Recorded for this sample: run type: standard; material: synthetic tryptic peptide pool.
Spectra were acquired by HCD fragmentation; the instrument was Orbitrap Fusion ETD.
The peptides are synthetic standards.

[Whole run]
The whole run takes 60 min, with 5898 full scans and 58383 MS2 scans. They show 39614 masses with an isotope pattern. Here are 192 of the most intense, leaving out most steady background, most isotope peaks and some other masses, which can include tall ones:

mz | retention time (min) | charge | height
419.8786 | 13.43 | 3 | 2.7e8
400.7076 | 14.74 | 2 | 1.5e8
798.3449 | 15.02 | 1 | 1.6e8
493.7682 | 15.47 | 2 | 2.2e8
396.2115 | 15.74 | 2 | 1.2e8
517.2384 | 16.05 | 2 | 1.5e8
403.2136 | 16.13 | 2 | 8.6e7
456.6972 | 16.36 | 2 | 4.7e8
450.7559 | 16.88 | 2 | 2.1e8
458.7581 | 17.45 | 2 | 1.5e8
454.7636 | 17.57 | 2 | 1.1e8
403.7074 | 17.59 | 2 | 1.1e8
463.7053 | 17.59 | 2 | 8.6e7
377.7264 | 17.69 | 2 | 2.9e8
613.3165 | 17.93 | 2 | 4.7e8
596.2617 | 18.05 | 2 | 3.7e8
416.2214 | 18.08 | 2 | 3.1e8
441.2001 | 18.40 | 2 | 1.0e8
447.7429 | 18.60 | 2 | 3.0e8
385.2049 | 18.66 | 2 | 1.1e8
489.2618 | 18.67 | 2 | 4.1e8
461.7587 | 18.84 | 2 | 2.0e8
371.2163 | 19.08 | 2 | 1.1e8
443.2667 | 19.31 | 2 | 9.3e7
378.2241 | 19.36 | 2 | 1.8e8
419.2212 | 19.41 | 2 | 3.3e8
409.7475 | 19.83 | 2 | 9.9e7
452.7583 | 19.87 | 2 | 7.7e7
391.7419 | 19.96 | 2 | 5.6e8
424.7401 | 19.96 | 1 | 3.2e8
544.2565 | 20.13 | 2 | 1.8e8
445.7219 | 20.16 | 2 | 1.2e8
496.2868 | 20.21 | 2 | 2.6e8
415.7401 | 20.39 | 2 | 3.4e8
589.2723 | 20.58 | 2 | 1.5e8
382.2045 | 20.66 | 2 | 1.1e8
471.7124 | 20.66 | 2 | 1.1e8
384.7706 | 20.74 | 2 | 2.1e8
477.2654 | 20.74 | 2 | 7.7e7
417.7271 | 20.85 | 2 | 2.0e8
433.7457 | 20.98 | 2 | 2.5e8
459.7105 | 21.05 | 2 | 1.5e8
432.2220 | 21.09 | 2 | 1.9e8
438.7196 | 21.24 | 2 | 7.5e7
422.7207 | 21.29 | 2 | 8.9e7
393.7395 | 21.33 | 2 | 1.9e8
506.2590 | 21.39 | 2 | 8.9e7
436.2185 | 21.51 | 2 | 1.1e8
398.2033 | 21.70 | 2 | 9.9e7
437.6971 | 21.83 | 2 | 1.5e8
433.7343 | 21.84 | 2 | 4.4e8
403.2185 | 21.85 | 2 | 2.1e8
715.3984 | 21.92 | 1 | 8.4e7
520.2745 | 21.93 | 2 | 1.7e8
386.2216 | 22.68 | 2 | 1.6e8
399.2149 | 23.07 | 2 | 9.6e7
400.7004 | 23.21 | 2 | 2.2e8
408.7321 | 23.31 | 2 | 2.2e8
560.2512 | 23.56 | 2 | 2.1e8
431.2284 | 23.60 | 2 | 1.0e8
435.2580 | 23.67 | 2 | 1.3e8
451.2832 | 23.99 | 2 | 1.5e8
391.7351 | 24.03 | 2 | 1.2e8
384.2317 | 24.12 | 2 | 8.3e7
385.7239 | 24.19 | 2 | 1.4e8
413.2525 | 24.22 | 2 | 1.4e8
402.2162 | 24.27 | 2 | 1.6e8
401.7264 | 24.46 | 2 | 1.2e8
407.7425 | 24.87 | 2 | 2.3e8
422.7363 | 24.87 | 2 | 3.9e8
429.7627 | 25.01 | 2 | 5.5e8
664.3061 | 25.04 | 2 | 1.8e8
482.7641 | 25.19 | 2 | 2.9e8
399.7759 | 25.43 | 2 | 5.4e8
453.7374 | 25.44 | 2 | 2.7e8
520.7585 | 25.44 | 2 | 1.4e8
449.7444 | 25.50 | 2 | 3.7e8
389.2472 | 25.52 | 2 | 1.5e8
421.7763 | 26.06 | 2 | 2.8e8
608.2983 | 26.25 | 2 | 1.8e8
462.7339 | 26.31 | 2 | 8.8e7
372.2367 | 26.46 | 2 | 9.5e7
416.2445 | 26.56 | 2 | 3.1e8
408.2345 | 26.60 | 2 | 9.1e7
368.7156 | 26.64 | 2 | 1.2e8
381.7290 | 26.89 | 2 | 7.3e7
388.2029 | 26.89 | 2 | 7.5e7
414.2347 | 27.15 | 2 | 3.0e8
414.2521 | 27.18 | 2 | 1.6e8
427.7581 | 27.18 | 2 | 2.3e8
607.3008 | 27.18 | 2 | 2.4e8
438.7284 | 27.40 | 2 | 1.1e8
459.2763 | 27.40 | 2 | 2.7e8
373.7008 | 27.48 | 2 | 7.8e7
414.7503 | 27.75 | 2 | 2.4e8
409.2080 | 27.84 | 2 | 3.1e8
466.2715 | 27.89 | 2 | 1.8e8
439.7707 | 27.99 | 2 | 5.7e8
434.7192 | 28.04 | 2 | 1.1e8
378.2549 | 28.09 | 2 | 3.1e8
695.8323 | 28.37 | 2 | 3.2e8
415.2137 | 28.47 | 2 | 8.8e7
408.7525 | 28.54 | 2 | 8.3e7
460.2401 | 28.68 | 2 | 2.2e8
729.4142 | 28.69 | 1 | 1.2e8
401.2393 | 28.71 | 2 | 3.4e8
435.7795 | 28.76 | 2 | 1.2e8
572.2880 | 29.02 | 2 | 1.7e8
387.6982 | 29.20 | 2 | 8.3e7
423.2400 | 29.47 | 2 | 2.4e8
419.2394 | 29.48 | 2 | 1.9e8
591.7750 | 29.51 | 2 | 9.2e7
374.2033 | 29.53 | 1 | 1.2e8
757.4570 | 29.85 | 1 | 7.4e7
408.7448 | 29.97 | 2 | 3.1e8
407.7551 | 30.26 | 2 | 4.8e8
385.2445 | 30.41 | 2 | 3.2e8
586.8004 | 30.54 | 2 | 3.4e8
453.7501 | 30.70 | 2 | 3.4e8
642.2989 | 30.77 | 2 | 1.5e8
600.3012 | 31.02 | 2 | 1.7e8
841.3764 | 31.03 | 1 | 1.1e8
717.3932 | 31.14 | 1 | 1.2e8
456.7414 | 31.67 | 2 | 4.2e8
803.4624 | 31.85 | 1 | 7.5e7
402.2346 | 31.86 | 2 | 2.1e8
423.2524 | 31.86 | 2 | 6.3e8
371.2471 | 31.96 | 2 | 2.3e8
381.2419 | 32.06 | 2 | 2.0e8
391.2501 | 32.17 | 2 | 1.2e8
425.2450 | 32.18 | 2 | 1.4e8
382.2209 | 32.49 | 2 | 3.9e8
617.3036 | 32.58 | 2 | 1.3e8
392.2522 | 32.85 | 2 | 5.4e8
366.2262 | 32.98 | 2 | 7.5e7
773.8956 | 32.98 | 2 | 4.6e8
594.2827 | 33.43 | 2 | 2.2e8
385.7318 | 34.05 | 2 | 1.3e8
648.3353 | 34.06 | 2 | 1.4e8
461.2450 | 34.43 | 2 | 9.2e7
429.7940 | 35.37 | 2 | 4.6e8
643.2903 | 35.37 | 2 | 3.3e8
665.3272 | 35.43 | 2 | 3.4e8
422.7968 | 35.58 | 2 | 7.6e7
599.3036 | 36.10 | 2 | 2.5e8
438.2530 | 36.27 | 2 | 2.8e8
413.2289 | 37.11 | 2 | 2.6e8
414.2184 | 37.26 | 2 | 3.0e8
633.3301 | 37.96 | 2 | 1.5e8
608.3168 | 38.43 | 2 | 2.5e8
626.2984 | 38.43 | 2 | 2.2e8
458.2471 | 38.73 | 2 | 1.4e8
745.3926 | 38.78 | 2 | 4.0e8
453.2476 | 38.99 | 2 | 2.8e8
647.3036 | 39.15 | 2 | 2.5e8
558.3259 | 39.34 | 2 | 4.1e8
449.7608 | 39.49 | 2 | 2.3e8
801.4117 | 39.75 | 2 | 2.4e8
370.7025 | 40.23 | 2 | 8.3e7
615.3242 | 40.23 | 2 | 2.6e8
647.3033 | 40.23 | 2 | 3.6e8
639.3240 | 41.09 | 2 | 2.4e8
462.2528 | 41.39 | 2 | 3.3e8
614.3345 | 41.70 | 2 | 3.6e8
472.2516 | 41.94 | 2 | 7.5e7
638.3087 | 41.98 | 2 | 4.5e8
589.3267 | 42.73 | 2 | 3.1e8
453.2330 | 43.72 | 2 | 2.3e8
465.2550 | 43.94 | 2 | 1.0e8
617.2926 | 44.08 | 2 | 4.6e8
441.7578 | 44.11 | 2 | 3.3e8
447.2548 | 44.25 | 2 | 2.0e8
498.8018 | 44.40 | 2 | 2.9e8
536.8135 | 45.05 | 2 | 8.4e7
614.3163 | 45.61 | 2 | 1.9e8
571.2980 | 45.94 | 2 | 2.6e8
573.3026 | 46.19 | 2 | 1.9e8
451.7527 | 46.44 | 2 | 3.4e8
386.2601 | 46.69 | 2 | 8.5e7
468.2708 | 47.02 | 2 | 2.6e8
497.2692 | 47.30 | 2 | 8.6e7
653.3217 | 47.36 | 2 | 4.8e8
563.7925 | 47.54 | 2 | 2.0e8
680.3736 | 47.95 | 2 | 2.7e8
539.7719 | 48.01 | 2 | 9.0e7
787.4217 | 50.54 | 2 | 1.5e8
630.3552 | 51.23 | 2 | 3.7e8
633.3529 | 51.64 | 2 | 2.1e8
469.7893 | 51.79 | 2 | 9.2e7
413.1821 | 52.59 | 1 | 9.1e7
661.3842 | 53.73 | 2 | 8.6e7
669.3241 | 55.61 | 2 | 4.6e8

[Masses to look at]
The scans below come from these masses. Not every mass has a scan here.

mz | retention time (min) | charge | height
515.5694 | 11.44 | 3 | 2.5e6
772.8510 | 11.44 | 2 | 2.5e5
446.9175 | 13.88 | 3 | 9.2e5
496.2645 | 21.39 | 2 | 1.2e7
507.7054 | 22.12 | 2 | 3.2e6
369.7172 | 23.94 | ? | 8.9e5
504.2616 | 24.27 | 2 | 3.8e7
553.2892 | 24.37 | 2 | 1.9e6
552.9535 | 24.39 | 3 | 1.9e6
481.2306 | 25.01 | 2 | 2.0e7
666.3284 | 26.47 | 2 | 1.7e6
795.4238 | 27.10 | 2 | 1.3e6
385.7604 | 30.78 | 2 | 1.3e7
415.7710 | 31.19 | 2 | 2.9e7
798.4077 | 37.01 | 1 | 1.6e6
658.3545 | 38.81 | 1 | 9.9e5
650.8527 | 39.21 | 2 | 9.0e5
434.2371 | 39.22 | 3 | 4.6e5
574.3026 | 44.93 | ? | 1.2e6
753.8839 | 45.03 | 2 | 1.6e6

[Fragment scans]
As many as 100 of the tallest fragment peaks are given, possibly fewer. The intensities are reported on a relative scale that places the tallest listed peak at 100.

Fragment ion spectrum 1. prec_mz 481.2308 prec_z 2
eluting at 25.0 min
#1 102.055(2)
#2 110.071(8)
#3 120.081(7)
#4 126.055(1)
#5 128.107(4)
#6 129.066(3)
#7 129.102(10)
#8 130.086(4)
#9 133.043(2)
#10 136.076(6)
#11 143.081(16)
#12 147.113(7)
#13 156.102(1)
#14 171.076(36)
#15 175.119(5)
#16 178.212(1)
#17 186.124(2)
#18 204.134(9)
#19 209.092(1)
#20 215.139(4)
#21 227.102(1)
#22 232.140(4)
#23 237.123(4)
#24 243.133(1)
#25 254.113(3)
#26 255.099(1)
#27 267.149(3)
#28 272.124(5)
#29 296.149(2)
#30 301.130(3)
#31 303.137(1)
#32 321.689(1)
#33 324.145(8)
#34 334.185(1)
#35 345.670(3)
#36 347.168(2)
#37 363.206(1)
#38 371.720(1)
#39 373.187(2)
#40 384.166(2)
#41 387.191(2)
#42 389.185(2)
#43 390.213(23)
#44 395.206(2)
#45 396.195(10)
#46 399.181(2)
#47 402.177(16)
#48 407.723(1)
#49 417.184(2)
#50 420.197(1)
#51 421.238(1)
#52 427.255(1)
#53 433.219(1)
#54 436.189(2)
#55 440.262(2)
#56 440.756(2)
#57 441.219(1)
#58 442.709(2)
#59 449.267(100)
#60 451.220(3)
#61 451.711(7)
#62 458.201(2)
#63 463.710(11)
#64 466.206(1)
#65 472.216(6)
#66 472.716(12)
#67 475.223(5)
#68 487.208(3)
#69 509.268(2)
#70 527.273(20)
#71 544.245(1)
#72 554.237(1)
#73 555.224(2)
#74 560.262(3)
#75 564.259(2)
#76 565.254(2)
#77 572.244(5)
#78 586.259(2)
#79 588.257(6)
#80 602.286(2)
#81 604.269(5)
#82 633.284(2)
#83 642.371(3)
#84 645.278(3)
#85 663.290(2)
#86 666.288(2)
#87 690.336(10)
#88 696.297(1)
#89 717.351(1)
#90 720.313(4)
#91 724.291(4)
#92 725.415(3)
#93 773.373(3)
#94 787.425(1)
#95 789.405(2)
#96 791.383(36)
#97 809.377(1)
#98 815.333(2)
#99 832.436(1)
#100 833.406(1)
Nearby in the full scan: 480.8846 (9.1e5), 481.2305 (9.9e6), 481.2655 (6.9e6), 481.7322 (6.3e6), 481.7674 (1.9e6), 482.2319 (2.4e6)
Annotation: 110.071 = H immonium; 129.102 = y1-H2O; 130.086 = y1-NH3; 136.076 = Y immonium; 143.081 = a1; 147.113 = y1; 171.076 = b1; 186.124 = y2-H2O; 204.134 = y2; 254.113 = b2-H2O; 255.099 = b2-NH3; 272.124 = b2; 296.149 = internal HW-CO; 301.130 = internal YH; 324.145 = internal HW; 345.670 = y5²⁺; 373.187 = y3-NH3; 384.166 = internal TYH-H2O; 387.191 = y6-H2O²⁺; 390.213 = y3; 396.195 = y6²⁺; 402.177 = internal TYH; 472.716 = parent-NH3²⁺; 487.208 = internal YHW; 527.273 = y4; 554.237 = b4-H2O; 555.224 = b4-NH3; 572.244 = b4; 588.257 = internal TYHW; 690.336 = y5; 773.373 = y6-H2O; 791.383 = y6
Candidate: (ac)-QTYHWGK - 85%; alternatively other - 15%

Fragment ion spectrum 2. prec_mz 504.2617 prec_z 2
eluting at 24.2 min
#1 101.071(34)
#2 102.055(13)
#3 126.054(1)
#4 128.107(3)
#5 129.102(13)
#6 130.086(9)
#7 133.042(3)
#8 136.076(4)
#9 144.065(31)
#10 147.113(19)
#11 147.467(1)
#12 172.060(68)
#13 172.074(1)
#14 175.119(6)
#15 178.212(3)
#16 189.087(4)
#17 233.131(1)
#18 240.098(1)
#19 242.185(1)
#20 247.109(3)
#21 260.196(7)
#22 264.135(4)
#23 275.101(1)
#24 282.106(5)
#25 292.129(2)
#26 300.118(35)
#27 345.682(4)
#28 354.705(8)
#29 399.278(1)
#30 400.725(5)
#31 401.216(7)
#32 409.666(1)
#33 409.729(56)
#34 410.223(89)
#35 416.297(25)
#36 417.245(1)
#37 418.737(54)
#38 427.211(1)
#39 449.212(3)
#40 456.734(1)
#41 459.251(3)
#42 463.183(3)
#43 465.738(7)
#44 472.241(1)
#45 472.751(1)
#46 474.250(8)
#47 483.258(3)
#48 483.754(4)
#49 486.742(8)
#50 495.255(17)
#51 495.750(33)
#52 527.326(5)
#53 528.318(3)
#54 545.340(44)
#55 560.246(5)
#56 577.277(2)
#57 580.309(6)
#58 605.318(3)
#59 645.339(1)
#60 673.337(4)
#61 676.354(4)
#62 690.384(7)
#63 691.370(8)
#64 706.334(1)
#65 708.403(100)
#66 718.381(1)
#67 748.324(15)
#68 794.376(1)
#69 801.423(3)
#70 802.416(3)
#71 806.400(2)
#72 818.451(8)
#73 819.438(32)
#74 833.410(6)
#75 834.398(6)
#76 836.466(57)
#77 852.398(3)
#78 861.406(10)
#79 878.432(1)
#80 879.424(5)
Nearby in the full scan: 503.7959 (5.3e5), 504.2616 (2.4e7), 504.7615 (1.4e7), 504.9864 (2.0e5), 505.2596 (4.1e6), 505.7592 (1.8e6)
Annotation: 101.071 = Q immonium; 102.055 = E immonium; 129.102 = y1-H2O; 130.086 = y1-NH3; 136.076 = Y immonium; 144.065 = a1; 147.113 = y1; 172.060 = b1; 242.185 = y2-H2O; 260.196 = y2; 264.135 = internal QY-CO; 282.106 = b2-H2O; 292.129 = internal QY; 300.118 = b2; 354.705 = y5²⁺; 409.729 = y6-H2O²⁺; 410.223 = y6-NH3²⁺; 416.297 = y3; 418.737 = y6²⁺; 449.212 = internal YER; 463.183 = b3; 495.255 = parent-H2O²⁺; 495.750 = parent-NH3²⁺; 527.326 = y4-H2O; 528.318 = y4-NH3; 545.340 = y4; 691.370 = y5-NH3; 708.403 = y5; 748.324 = b5; 818.451 = y6-H2O; 819.438 = y6-NH3; 833.410 = a6; 836.466 = y6; 861.406 = b6
Candidate: (ac)-EQYERLK - 90%

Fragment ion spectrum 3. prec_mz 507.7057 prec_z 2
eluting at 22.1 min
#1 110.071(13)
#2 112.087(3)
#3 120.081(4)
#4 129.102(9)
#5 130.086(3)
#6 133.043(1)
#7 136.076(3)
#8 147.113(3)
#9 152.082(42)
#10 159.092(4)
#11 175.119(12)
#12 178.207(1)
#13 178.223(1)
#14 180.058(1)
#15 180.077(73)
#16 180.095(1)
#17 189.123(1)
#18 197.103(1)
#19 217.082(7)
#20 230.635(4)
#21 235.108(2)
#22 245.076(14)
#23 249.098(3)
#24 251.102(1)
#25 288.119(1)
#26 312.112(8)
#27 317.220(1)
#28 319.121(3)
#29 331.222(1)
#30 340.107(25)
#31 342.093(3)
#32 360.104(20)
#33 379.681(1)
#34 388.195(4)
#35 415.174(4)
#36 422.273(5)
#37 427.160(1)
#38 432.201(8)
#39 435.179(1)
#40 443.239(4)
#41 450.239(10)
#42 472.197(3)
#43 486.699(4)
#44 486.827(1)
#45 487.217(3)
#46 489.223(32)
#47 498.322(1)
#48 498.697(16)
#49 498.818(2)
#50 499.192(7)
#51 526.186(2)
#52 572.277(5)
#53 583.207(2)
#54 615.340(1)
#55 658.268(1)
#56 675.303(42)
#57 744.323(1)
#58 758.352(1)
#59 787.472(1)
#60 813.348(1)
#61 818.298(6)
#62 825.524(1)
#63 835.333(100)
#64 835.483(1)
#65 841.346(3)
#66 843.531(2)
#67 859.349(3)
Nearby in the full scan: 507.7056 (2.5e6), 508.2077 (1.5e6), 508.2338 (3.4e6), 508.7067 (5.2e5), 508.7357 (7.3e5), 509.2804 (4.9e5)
Annotation: 110.071 = H immonium; 112.087 = R-NH3 immonium; 133.043 = C(cam) immonium; 152.082 = a1; 159.092 = W immonium; 175.119 = y1; 180.077 = b1; 312.112 = a2; 340.107 = b2; 415.174 = y3-NH3; 432.201 = y3; 472.197 = y4-NH3; 489.223 = y4; 498.697 = parent-H2O²⁺; 499.192 = parent-NH3²⁺; 526.186 = b3; 583.207 = b4; 675.303 = y5; 835.333 = y6
Candidate: (ac)-HC(cam)WGPC(cam)R - 85%; alternatively other - 15%

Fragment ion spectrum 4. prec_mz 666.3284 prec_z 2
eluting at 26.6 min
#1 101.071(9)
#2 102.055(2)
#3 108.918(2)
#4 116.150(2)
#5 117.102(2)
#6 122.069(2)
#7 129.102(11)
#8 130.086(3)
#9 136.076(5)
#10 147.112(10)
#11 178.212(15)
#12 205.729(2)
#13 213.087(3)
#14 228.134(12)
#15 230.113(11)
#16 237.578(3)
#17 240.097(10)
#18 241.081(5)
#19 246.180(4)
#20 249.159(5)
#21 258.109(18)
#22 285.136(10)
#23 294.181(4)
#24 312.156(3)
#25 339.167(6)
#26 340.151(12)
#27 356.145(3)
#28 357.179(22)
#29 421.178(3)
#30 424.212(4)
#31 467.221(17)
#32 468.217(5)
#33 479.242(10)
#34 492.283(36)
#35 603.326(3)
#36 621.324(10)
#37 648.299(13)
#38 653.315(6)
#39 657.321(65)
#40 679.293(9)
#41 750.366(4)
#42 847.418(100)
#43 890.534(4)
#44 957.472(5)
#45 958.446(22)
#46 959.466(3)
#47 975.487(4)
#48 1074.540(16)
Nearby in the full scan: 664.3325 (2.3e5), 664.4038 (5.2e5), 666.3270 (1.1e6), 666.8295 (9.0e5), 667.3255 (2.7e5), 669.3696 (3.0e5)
Annotation: 101.071 = a1; 102.055 = E immonium; 129.102 = y1-H2O; 130.086 = y1-NH3; 147.112 = y1; 228.134 = internal VQ; 230.113 = a2; 240.097 = b2-H2O; 241.081 = b2-NH3; 258.109 = b2; 294.181 = y2; 339.167 = b3-H2O; 340.151 = b3-NH3; 356.145 = internal PEE; 357.179 = b3; 424.212 = y7²⁺; 467.221 = b4-H2O; 468.217 = b4-NH3; 479.242 = y8-H2O²⁺; 492.283 = y4; 621.324 = y5; 657.321 = parent-H2O²⁺; 750.366 = y6; 847.418 = y7; 957.472 = y8-H2O; 958.446 = y8-NH3; 975.487 = y8; 1074.540 = y9
Candidate: QEVQPEEPTFK - 99%

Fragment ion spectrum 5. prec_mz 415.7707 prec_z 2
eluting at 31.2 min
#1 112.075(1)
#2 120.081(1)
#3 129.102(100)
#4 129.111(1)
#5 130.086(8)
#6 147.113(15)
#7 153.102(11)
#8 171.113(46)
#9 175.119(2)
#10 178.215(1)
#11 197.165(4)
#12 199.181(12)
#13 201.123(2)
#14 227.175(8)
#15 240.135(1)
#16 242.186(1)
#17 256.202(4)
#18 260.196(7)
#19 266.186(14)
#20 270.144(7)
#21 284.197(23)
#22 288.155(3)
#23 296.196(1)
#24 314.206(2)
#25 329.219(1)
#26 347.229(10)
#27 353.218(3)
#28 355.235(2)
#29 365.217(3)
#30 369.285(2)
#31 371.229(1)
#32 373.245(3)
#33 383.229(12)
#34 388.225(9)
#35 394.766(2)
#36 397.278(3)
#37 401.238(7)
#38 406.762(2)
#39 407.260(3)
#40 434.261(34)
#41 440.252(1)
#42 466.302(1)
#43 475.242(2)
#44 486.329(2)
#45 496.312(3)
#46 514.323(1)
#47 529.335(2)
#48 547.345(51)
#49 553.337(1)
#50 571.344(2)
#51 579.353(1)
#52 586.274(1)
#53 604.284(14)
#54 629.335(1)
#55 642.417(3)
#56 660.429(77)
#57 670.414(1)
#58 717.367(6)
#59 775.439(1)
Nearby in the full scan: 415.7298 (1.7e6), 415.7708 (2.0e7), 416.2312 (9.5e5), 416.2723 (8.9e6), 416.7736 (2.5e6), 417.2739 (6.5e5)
Annotation: 129.102 = y1-H2O; 130.086 = y1-NH3; 147.113 = y1; 171.113 = b1; 199.181 = internal II-CO; 201.123 = internal IS; 227.175 = internal II; 242.186 = y2-H2O; 256.202 = a2; 260.196 = y2; 266.186 = b2-H2O; 270.144 = internal ISS-H2O; 284.197 = b2; 288.155 = internal ISS; 296.196 = internal IIS-H2O; 314.206 = internal IIS; 329.219 = y3-H2O; 347.229 = y3; 369.285 = a3; 397.278 = b3; 401.238 = internal IISS; 406.762 = parent-H2O²⁺; 407.260 = parent-NH3²⁺; 434.261 = y4; 466.302 = b4-H2O; 529.335 = y5-H2O; 547.345 = y5; 553.337 = b5-H2O; 571.344 = b5; 642.417 = y6-H2O; 660.429 = y6
Candidate: (ac)-KIISSIK - 45%; alternatively (ac)-KILSSIK - 45%

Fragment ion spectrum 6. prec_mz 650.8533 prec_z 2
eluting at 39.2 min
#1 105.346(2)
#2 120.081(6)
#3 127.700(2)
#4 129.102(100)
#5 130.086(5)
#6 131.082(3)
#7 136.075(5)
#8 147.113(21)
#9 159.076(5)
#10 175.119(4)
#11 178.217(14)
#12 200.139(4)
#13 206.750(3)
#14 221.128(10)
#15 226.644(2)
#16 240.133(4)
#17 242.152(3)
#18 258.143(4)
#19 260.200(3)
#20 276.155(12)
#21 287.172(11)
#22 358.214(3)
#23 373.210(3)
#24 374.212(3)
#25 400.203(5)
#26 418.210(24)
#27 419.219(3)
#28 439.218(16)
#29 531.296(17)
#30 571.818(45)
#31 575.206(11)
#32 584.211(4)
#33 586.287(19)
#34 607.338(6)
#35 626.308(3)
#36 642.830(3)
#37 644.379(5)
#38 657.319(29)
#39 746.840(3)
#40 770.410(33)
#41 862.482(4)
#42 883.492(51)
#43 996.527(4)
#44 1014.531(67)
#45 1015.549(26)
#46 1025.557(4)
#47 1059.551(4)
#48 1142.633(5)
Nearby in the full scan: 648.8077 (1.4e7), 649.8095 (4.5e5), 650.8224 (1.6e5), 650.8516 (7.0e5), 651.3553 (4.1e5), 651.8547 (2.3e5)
Annotation: 120.081 = F immonium; 129.102 = y1-H2O; 130.086 = y1-NH3; 131.082 = a2; 136.075 = Y immonium; 147.113 = y1; 159.076 = b2; 200.139 = internal AK; 258.143 = y2-H2O; 276.155 = y2; 287.172 = b3; 358.214 = b7²⁺; 400.203 = b4-H2O; 418.210 = b4; 439.218 = y3; 531.296 = b5; 571.818 = y9²⁺; 586.287 = y4; 607.338 = y10²⁺; 644.379 = b6; 657.319 = y5; 770.410 = y6; 862.482 = b8; 883.492 = y7; 996.527 = y8-H2O; 1014.531 = y8; 1025.557 = b9; 1142.633 = y9
Candidate: SAKMLLAFYEK - 99%

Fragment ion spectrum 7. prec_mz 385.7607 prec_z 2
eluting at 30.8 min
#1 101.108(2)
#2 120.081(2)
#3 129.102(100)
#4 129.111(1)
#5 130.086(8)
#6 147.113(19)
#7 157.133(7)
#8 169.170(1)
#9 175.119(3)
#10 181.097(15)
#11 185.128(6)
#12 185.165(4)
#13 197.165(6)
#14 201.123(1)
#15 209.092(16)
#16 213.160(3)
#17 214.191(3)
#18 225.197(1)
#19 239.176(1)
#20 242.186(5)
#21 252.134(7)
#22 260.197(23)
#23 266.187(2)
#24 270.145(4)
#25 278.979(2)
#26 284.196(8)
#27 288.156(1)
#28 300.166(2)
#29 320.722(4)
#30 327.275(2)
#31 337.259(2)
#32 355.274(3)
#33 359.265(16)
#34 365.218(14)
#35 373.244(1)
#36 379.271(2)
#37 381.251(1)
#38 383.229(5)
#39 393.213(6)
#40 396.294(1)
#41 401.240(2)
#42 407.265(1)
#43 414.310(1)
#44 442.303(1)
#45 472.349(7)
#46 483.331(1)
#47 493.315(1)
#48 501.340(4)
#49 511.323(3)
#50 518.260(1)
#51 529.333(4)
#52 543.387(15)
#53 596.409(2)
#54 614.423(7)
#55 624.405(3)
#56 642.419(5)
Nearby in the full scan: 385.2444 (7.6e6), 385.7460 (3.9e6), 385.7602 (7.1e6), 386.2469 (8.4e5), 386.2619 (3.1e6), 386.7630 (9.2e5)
Annotation: 101.108 = a1; 129.102 = y1-H2O; 130.086 = y1-NH3; 147.113 = y1; 214.191 = a2; 242.186 = b2; 252.134 = internal ISS(-h2o)-H2O; 260.197 = y2; 270.145 = internal ISS(-h2o); 327.275 = a3; 337.259 = b3-H2O; 355.274 = b3; 383.229 = internal IISS(-h2o); 414.310 = a4; 442.303 = b4; 483.331 = a5; 493.315 = b5-H2O; 511.323 = b5; 529.333 = y5; 596.409 = a6; 624.405 = b6; 642.419 = y6
Candidate: KIISS(-h2o)IK - 40%; alternatively KILSS(-h2o)IK - 40%; alternatively KIIS(-h2o)SIK - 10%

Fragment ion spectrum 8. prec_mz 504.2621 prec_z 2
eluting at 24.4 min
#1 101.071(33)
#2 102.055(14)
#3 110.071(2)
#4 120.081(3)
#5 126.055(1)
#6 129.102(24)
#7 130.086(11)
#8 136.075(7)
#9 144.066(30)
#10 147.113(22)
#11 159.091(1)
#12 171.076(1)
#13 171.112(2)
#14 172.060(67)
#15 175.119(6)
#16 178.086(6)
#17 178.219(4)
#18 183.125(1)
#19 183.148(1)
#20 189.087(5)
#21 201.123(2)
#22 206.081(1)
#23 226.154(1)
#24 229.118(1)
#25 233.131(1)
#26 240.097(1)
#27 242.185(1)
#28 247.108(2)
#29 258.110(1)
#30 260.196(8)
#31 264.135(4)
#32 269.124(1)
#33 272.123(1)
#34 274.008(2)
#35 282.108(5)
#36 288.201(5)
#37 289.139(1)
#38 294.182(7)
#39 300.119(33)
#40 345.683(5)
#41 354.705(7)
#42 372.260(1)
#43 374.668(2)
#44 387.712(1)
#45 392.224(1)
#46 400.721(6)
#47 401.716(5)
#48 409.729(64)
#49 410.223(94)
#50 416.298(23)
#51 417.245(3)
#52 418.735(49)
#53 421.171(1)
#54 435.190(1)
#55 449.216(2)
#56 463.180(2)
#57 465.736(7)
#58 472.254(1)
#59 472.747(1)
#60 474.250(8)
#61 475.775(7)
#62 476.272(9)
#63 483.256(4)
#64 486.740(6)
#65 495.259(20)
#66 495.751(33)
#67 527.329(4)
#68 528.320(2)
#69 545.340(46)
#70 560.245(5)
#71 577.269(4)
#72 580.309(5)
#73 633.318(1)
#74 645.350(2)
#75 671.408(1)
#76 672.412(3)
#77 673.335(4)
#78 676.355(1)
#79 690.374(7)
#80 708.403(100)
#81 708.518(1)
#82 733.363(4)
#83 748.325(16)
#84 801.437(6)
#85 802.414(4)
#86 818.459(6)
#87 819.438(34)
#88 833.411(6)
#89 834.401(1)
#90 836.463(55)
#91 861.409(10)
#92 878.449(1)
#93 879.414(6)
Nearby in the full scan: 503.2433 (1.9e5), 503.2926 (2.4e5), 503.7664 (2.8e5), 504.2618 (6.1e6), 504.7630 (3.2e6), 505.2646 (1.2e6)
Same precursor as scan 2 and at about the same time. Shared peaks include scan 2's y1, y2, y3, y4, y5, y5²⁺, y6 and y6²⁺.
Annotation: 101.071 = Q immonium; 102.055 = E immonium; 129.102 = y1-H2O; 130.086 = y1-NH3; 136.075 = Y immonium; 144.066 = a1; 147.113 = y1; 172.060 = b1; 242.185 = y2-H2O; 260.196 = y2; 272.123 = a2; 282.108 = b2-H2O; 300.119 = b2; 354.705 = y5²⁺; 374.668 = b5²⁺; 409.729 = y6-H2O²⁺; 410.223 = y6-NH3²⁺; 416.298 = y3; 418.735 = y6²⁺; 421.171 = internal QYE; 435.190 = a3; 449.216 = internal YER; 463.180 = b3; 495.259 = parent-H2O²⁺; 495.751 = parent-NH3²⁺; 527.329 = y4-H2O; 545.340 = y4; 577.269 = internal QYER; 708.403 = y5; 748.325 = b5; 818.459 = y6-H2O; 819.438 = y6-NH3; 833.411 = a6; 836.463 = y6; 861.409 = b6
Candidate: (ac)-EQYERLK - 90%

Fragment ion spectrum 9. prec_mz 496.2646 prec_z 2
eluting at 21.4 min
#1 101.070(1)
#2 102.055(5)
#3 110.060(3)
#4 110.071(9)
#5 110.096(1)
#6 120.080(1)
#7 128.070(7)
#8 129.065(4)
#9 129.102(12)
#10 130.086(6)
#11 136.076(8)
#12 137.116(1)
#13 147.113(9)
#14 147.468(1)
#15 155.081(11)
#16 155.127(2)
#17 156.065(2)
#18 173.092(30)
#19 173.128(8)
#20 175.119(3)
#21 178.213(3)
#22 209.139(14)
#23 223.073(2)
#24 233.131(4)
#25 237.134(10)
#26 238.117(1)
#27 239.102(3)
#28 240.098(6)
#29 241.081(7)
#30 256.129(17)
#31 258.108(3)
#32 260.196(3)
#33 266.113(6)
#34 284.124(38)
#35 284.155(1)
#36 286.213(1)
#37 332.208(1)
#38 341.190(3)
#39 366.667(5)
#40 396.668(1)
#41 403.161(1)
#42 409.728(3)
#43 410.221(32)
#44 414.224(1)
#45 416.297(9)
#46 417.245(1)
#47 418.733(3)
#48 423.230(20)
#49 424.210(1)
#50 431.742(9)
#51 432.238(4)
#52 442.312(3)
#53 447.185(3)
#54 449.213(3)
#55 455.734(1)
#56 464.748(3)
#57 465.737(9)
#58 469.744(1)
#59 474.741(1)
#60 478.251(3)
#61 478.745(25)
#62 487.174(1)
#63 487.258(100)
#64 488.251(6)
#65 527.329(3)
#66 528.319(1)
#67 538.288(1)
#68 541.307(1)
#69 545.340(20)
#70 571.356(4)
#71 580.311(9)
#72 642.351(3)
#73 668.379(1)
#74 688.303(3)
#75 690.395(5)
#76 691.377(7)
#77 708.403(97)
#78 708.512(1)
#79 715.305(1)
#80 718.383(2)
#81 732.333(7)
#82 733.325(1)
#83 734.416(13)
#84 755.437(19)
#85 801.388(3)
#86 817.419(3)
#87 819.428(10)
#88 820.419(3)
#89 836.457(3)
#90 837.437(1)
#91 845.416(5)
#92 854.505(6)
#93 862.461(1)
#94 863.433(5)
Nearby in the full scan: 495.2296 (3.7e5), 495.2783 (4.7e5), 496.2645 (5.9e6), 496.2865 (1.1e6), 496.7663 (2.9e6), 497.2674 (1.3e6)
Against scan 2, this peptide measures about 15.99 Da lighter. Recurring here: that scan's y1, y2, y3, y4, y5, y6 and y6²⁺. Shifted by that mass: that scan's b1 to 156.065, b2 to 284.124, b3 to 447.185, b5 to 732.333, b6 to 845.416.
Annotation: 101.070 = Q immonium; 102.055 = E immonium; 128.070 = a1; 129.102 = y1-H2O; 130.086 = y1-NH3; 136.076 = Y immonium; 147.113 = y1; 156.065 = b1; 256.129 = a2; 260.196 = y2; 266.113 = b2-H2O; 284.124 = b2; 366.667 = b5²⁺; 409.728 = y6-H2O²⁺; 410.221 = y6-NH3²⁺; 416.297 = y3; 418.733 = y6²⁺; 447.185 = b3; 449.213 = internal YER; 487.258 = parent-H2O²⁺; 527.329 = y4-H2O; 528.319 = y4-NH3; 545.340 = y4; 690.395 = y5-H2O; 691.377 = y5-NH3; 708.403 = y5; 715.305 = b5-NH3; 732.333 = b5; 817.419 = a6; 819.428 = y6-NH3; 836.457 = y6; 845.416 = b6
Candidate: (+26)-EQYERLK - 85%; alternatively other - 15%

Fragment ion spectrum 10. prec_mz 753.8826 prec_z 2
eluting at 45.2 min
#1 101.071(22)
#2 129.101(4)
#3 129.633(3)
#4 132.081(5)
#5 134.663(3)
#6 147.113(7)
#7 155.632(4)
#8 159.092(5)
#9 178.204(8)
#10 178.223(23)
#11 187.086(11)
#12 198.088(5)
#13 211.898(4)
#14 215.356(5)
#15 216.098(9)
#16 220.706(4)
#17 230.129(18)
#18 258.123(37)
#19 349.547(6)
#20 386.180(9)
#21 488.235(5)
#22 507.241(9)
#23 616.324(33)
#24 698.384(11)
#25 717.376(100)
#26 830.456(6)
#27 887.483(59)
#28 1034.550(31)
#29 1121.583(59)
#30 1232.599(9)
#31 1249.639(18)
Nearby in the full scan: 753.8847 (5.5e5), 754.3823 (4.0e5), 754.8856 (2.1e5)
Annotation: 101.071 = Q immonium; 129.101 = y1-H2O; 147.113 = y1; 159.092 = W immonium; 198.088 = internal QS-H2O; 216.098 = internal QS; 230.129 = a2; 258.123 = b2; 386.180 = b3; 507.241 = y5; 616.324 = y12-H2O²⁺; 717.376 = y7; 830.456 = y8; 887.483 = y9; 1034.550 = y10; 1121.583 = y11; 1249.639 = y12
Candidate: AWQSFGLPLGSSEK - 99%

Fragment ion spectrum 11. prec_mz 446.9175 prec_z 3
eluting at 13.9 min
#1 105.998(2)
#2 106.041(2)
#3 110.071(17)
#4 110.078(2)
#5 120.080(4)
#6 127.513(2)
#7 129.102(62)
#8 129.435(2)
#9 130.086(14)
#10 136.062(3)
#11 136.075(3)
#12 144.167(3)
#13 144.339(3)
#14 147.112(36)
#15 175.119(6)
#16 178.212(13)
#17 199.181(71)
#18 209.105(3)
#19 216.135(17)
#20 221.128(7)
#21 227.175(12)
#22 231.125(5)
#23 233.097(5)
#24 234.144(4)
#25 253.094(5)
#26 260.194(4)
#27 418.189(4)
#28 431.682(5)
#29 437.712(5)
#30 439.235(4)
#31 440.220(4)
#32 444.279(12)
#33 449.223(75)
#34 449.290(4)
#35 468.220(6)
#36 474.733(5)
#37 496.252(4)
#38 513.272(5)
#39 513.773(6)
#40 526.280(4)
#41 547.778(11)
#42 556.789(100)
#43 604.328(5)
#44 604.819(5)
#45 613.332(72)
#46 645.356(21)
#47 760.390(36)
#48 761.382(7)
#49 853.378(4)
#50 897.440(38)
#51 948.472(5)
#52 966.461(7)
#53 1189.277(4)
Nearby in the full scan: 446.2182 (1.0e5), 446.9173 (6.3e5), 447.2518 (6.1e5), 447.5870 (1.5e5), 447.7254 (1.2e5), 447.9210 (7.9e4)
Annotation: 110.071 = H immonium; 129.102 = y1-H2O; 130.086 = y1-NH3; 147.112 = y1; 199.181 = a2; 216.135 = internal SK; 227.175 = b2; 253.094 = internal HD; 260.194 = y2; 439.235 = b9-H2O²⁺; 440.220 = y9-H2O²⁺; 444.279 = y4; 449.223 = y9²⁺; 468.220 = internal SKHD; 513.272 = y10²⁺; 513.773 = y10²⁺ 13C; 547.778 = y11-H2O²⁺; 556.789 = y11²⁺; 604.328 = y12-H2O²⁺; 604.819 = y12-NH3²⁺; 613.332 = y12²⁺; 645.356 = y7; 760.390 = y8; 897.440 = y9
Candidate: IISKHDGGSPSIK - 99%

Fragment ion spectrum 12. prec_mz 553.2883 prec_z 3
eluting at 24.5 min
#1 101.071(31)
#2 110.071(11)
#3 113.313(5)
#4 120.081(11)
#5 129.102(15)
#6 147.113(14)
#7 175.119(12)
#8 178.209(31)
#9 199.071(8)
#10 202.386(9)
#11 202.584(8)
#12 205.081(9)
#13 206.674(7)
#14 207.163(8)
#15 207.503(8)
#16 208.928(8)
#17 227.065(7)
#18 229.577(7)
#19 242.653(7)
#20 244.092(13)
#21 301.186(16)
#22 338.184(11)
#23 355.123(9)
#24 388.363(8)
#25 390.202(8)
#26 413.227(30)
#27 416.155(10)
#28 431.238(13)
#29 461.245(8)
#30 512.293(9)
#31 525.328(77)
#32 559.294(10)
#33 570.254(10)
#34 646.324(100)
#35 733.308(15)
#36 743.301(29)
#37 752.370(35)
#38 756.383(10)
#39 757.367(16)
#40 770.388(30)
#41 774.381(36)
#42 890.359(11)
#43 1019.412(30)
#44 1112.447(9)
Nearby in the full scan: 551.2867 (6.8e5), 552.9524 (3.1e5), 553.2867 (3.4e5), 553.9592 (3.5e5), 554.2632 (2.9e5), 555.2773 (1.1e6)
Annotation: 101.071 = Q immonium; 110.071 = H immonium; 120.081 = F immonium; 175.119 = y1; 338.184 = b3; 413.227 = y3-H2O; 431.238 = y3; 559.294 = y4; 646.324 = y5; 752.370 = b7-H2O; 756.383 = y6-H2O; 757.367 = y6-NH3; 770.388 = b7; 774.381 = y6
Candidate: ISHPFSTLQSQQQR with an M+1 precursor - 99%

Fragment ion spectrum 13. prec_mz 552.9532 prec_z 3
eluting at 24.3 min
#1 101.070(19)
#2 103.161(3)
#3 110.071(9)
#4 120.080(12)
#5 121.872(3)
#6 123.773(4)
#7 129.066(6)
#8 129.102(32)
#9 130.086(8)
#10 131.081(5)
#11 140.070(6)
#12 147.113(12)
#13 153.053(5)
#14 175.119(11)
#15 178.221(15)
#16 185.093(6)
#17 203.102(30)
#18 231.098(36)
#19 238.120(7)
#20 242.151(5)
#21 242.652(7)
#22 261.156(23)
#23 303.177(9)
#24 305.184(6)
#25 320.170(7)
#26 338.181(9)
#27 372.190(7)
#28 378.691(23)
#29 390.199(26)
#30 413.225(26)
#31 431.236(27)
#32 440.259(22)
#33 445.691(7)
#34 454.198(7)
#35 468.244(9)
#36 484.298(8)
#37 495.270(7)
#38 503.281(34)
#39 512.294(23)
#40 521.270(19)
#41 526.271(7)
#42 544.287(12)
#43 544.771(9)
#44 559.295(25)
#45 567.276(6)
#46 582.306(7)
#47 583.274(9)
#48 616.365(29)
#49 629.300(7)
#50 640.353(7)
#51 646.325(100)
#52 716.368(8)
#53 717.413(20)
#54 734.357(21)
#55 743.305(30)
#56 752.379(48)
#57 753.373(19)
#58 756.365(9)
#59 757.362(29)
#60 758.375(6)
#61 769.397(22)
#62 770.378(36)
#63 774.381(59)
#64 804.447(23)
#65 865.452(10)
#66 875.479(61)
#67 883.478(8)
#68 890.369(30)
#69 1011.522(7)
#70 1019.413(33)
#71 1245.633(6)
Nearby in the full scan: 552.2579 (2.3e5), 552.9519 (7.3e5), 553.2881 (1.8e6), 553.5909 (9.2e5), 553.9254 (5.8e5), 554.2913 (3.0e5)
Annotation: 101.070 = Q immonium; 110.071 = H immonium; 120.080 = F immonium; 175.119 = y1; 303.177 = y2; 320.170 = b3-H2O; 338.181 = b3; 378.691 = y6-H2O²⁺; 413.225 = y3-H2O; 431.236 = y3; 559.295 = y4; 582.306 = b5; 629.300 = y5-NH3; 646.325 = y5; 752.379 = b7-H2O; 756.365 = y6-H2O; 757.362 = y6-NH3; 770.378 = b7; 774.381 = y6; 865.452 = b8-H2O; 883.478 = b8; 1011.522 = b9
Candidate: ISHPFSTLQSQQQR - 99%

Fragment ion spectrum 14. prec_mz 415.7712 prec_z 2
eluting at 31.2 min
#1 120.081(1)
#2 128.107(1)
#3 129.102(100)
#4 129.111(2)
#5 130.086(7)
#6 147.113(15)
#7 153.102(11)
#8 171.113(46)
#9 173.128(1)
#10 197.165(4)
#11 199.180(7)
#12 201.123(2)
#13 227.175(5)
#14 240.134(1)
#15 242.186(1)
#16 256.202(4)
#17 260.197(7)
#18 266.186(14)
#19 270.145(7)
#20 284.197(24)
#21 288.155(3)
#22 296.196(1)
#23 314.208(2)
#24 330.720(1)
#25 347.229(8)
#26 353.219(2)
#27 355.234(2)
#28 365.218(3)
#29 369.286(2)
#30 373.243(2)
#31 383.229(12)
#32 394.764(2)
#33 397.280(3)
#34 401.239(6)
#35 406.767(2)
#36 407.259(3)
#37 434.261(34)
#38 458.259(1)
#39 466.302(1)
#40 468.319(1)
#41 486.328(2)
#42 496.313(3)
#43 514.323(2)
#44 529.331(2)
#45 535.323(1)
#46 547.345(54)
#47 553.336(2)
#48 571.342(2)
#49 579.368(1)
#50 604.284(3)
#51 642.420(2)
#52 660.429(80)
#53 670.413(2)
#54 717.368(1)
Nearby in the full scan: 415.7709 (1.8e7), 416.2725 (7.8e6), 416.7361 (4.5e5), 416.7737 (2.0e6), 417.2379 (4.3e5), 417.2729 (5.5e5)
Annotation: 129.102 = y1-H2O; 130.086 = y1-NH3; 147.113 = y1; 171.113 = b1; 173.128 = internal IS-CO; 199.180 = internal II-CO; 201.123 = internal IS; 227.175 = internal II; 242.186 = y2-H2O; 256.202 = a2; 260.197 = y2; 266.186 = b2-H2O; 270.145 = internal ISS-H2O; 284.197 = b2; 288.155 = internal ISS; 296.196 = internal IIS-H2O; 314.208 = internal IIS; 330.720 = y6²⁺; 347.229 = y3; 369.286 = a3; 397.280 = b3; 401.239 = internal IISS; 406.767 = parent-H2O²⁺; 407.259 = parent-NH3²⁺; 434.261 = y4; 466.302 = b4-H2O; 529.331 = y5-H2O; 547.345 = y5; 553.336 = b5-H2O; 571.342 = b5; 642.420 = y6-H2O; 660.429 = y6
Candidate: (ac)-KIISSIK - 45%; alternatively (ac)-KILSSIK - 45%

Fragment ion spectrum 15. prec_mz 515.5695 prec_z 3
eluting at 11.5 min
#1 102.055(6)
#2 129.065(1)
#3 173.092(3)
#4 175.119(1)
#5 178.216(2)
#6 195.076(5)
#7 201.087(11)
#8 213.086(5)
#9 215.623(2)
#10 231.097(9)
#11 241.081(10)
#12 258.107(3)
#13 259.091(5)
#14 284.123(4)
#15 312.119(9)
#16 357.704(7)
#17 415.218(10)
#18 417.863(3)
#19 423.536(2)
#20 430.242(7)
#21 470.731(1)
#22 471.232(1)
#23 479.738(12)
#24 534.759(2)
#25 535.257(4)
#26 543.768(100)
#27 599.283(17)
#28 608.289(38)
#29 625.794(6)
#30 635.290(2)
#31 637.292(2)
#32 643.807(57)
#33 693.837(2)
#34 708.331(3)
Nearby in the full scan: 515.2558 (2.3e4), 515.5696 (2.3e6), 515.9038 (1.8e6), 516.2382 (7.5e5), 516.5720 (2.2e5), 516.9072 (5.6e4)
Annotation: 102.055 = a1; 129.065 = internal GA; 173.092 = internal EA-CO; 175.119 = y1; 201.087 = internal EA; 215.623 = y4²⁺; 231.097 = a2; 241.081 = b2-H2O; 258.107 = internal AEG; 259.091 = b2; 312.119 = b3-H2O; 357.704 = y6²⁺; 415.218 = y7²⁺; 430.242 = y4; 470.731 = y8-H2O²⁺; 471.232 = y8-H2O²⁺ 13C; 479.738 = y8²⁺; 534.759 = y10-H2O²⁺; 535.257 = y10-NH3²⁺; 543.768 = y10²⁺; 599.283 = y11-H2O²⁺; 608.289 = y11²⁺; 635.290 = y12-NH3²⁺; 643.807 = y12²⁺; 708.331 = y13²⁺
Candidate: EEAEGAEDRQPASR - 99%

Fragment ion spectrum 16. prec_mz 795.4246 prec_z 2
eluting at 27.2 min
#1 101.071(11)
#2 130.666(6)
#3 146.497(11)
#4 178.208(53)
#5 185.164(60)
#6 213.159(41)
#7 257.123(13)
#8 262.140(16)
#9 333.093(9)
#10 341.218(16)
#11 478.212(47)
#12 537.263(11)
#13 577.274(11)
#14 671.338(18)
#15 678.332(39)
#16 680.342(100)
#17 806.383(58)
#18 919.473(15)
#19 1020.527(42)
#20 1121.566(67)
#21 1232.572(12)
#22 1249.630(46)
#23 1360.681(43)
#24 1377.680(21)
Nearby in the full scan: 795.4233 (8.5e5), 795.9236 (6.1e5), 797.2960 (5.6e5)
Annotation: 101.071 = Q immonium; 185.164 = a2; 213.159 = b2; 257.123 = internal QQ; 262.140 = y2; 341.218 = b3; 478.212 = y4; 577.274 = y5; 678.332 = y6; 680.342 = y12-H2O²⁺; 806.383 = y7; 919.473 = y8; 1020.527 = y9; 1121.566 = y10; 1249.630 = y11; 1360.681 = y12-NH3; 1377.680 = y12
Candidate: IVQQTTLQTVSEDK - 99%

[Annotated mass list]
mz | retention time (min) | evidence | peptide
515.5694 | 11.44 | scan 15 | EEAEGAEDRQPASR
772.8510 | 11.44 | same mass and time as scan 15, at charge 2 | EEAEGAEDRQPASR
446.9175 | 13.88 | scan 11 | IISKHDGGSPSIK
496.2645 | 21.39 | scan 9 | (+26)-EQYERLK
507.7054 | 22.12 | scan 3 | (ac)-HC(cam)WGPC(cam)R
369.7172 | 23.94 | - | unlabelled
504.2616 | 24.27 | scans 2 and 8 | (ac)-EQYERLK
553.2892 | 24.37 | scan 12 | ISHPFSTLQSQQQR with an M+1 precursor
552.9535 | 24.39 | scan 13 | ISHPFSTLQSQQQR
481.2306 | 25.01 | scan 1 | (ac)-QTYHWGK
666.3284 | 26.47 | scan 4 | QEVQPEEPTFK
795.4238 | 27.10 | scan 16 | IVQQTTLQTVSEDK
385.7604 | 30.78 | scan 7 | KIISS(-h2o)IK (site uncertain)
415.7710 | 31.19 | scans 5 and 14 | (ac)-KIISSIK (I or L uncertain)
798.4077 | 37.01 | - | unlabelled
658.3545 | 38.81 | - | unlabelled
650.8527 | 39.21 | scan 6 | SAKMLLAFYEK
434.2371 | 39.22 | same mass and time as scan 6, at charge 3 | SAKMLLAFYEK
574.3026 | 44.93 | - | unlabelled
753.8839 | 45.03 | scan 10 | AWQSFGLPLGSSEK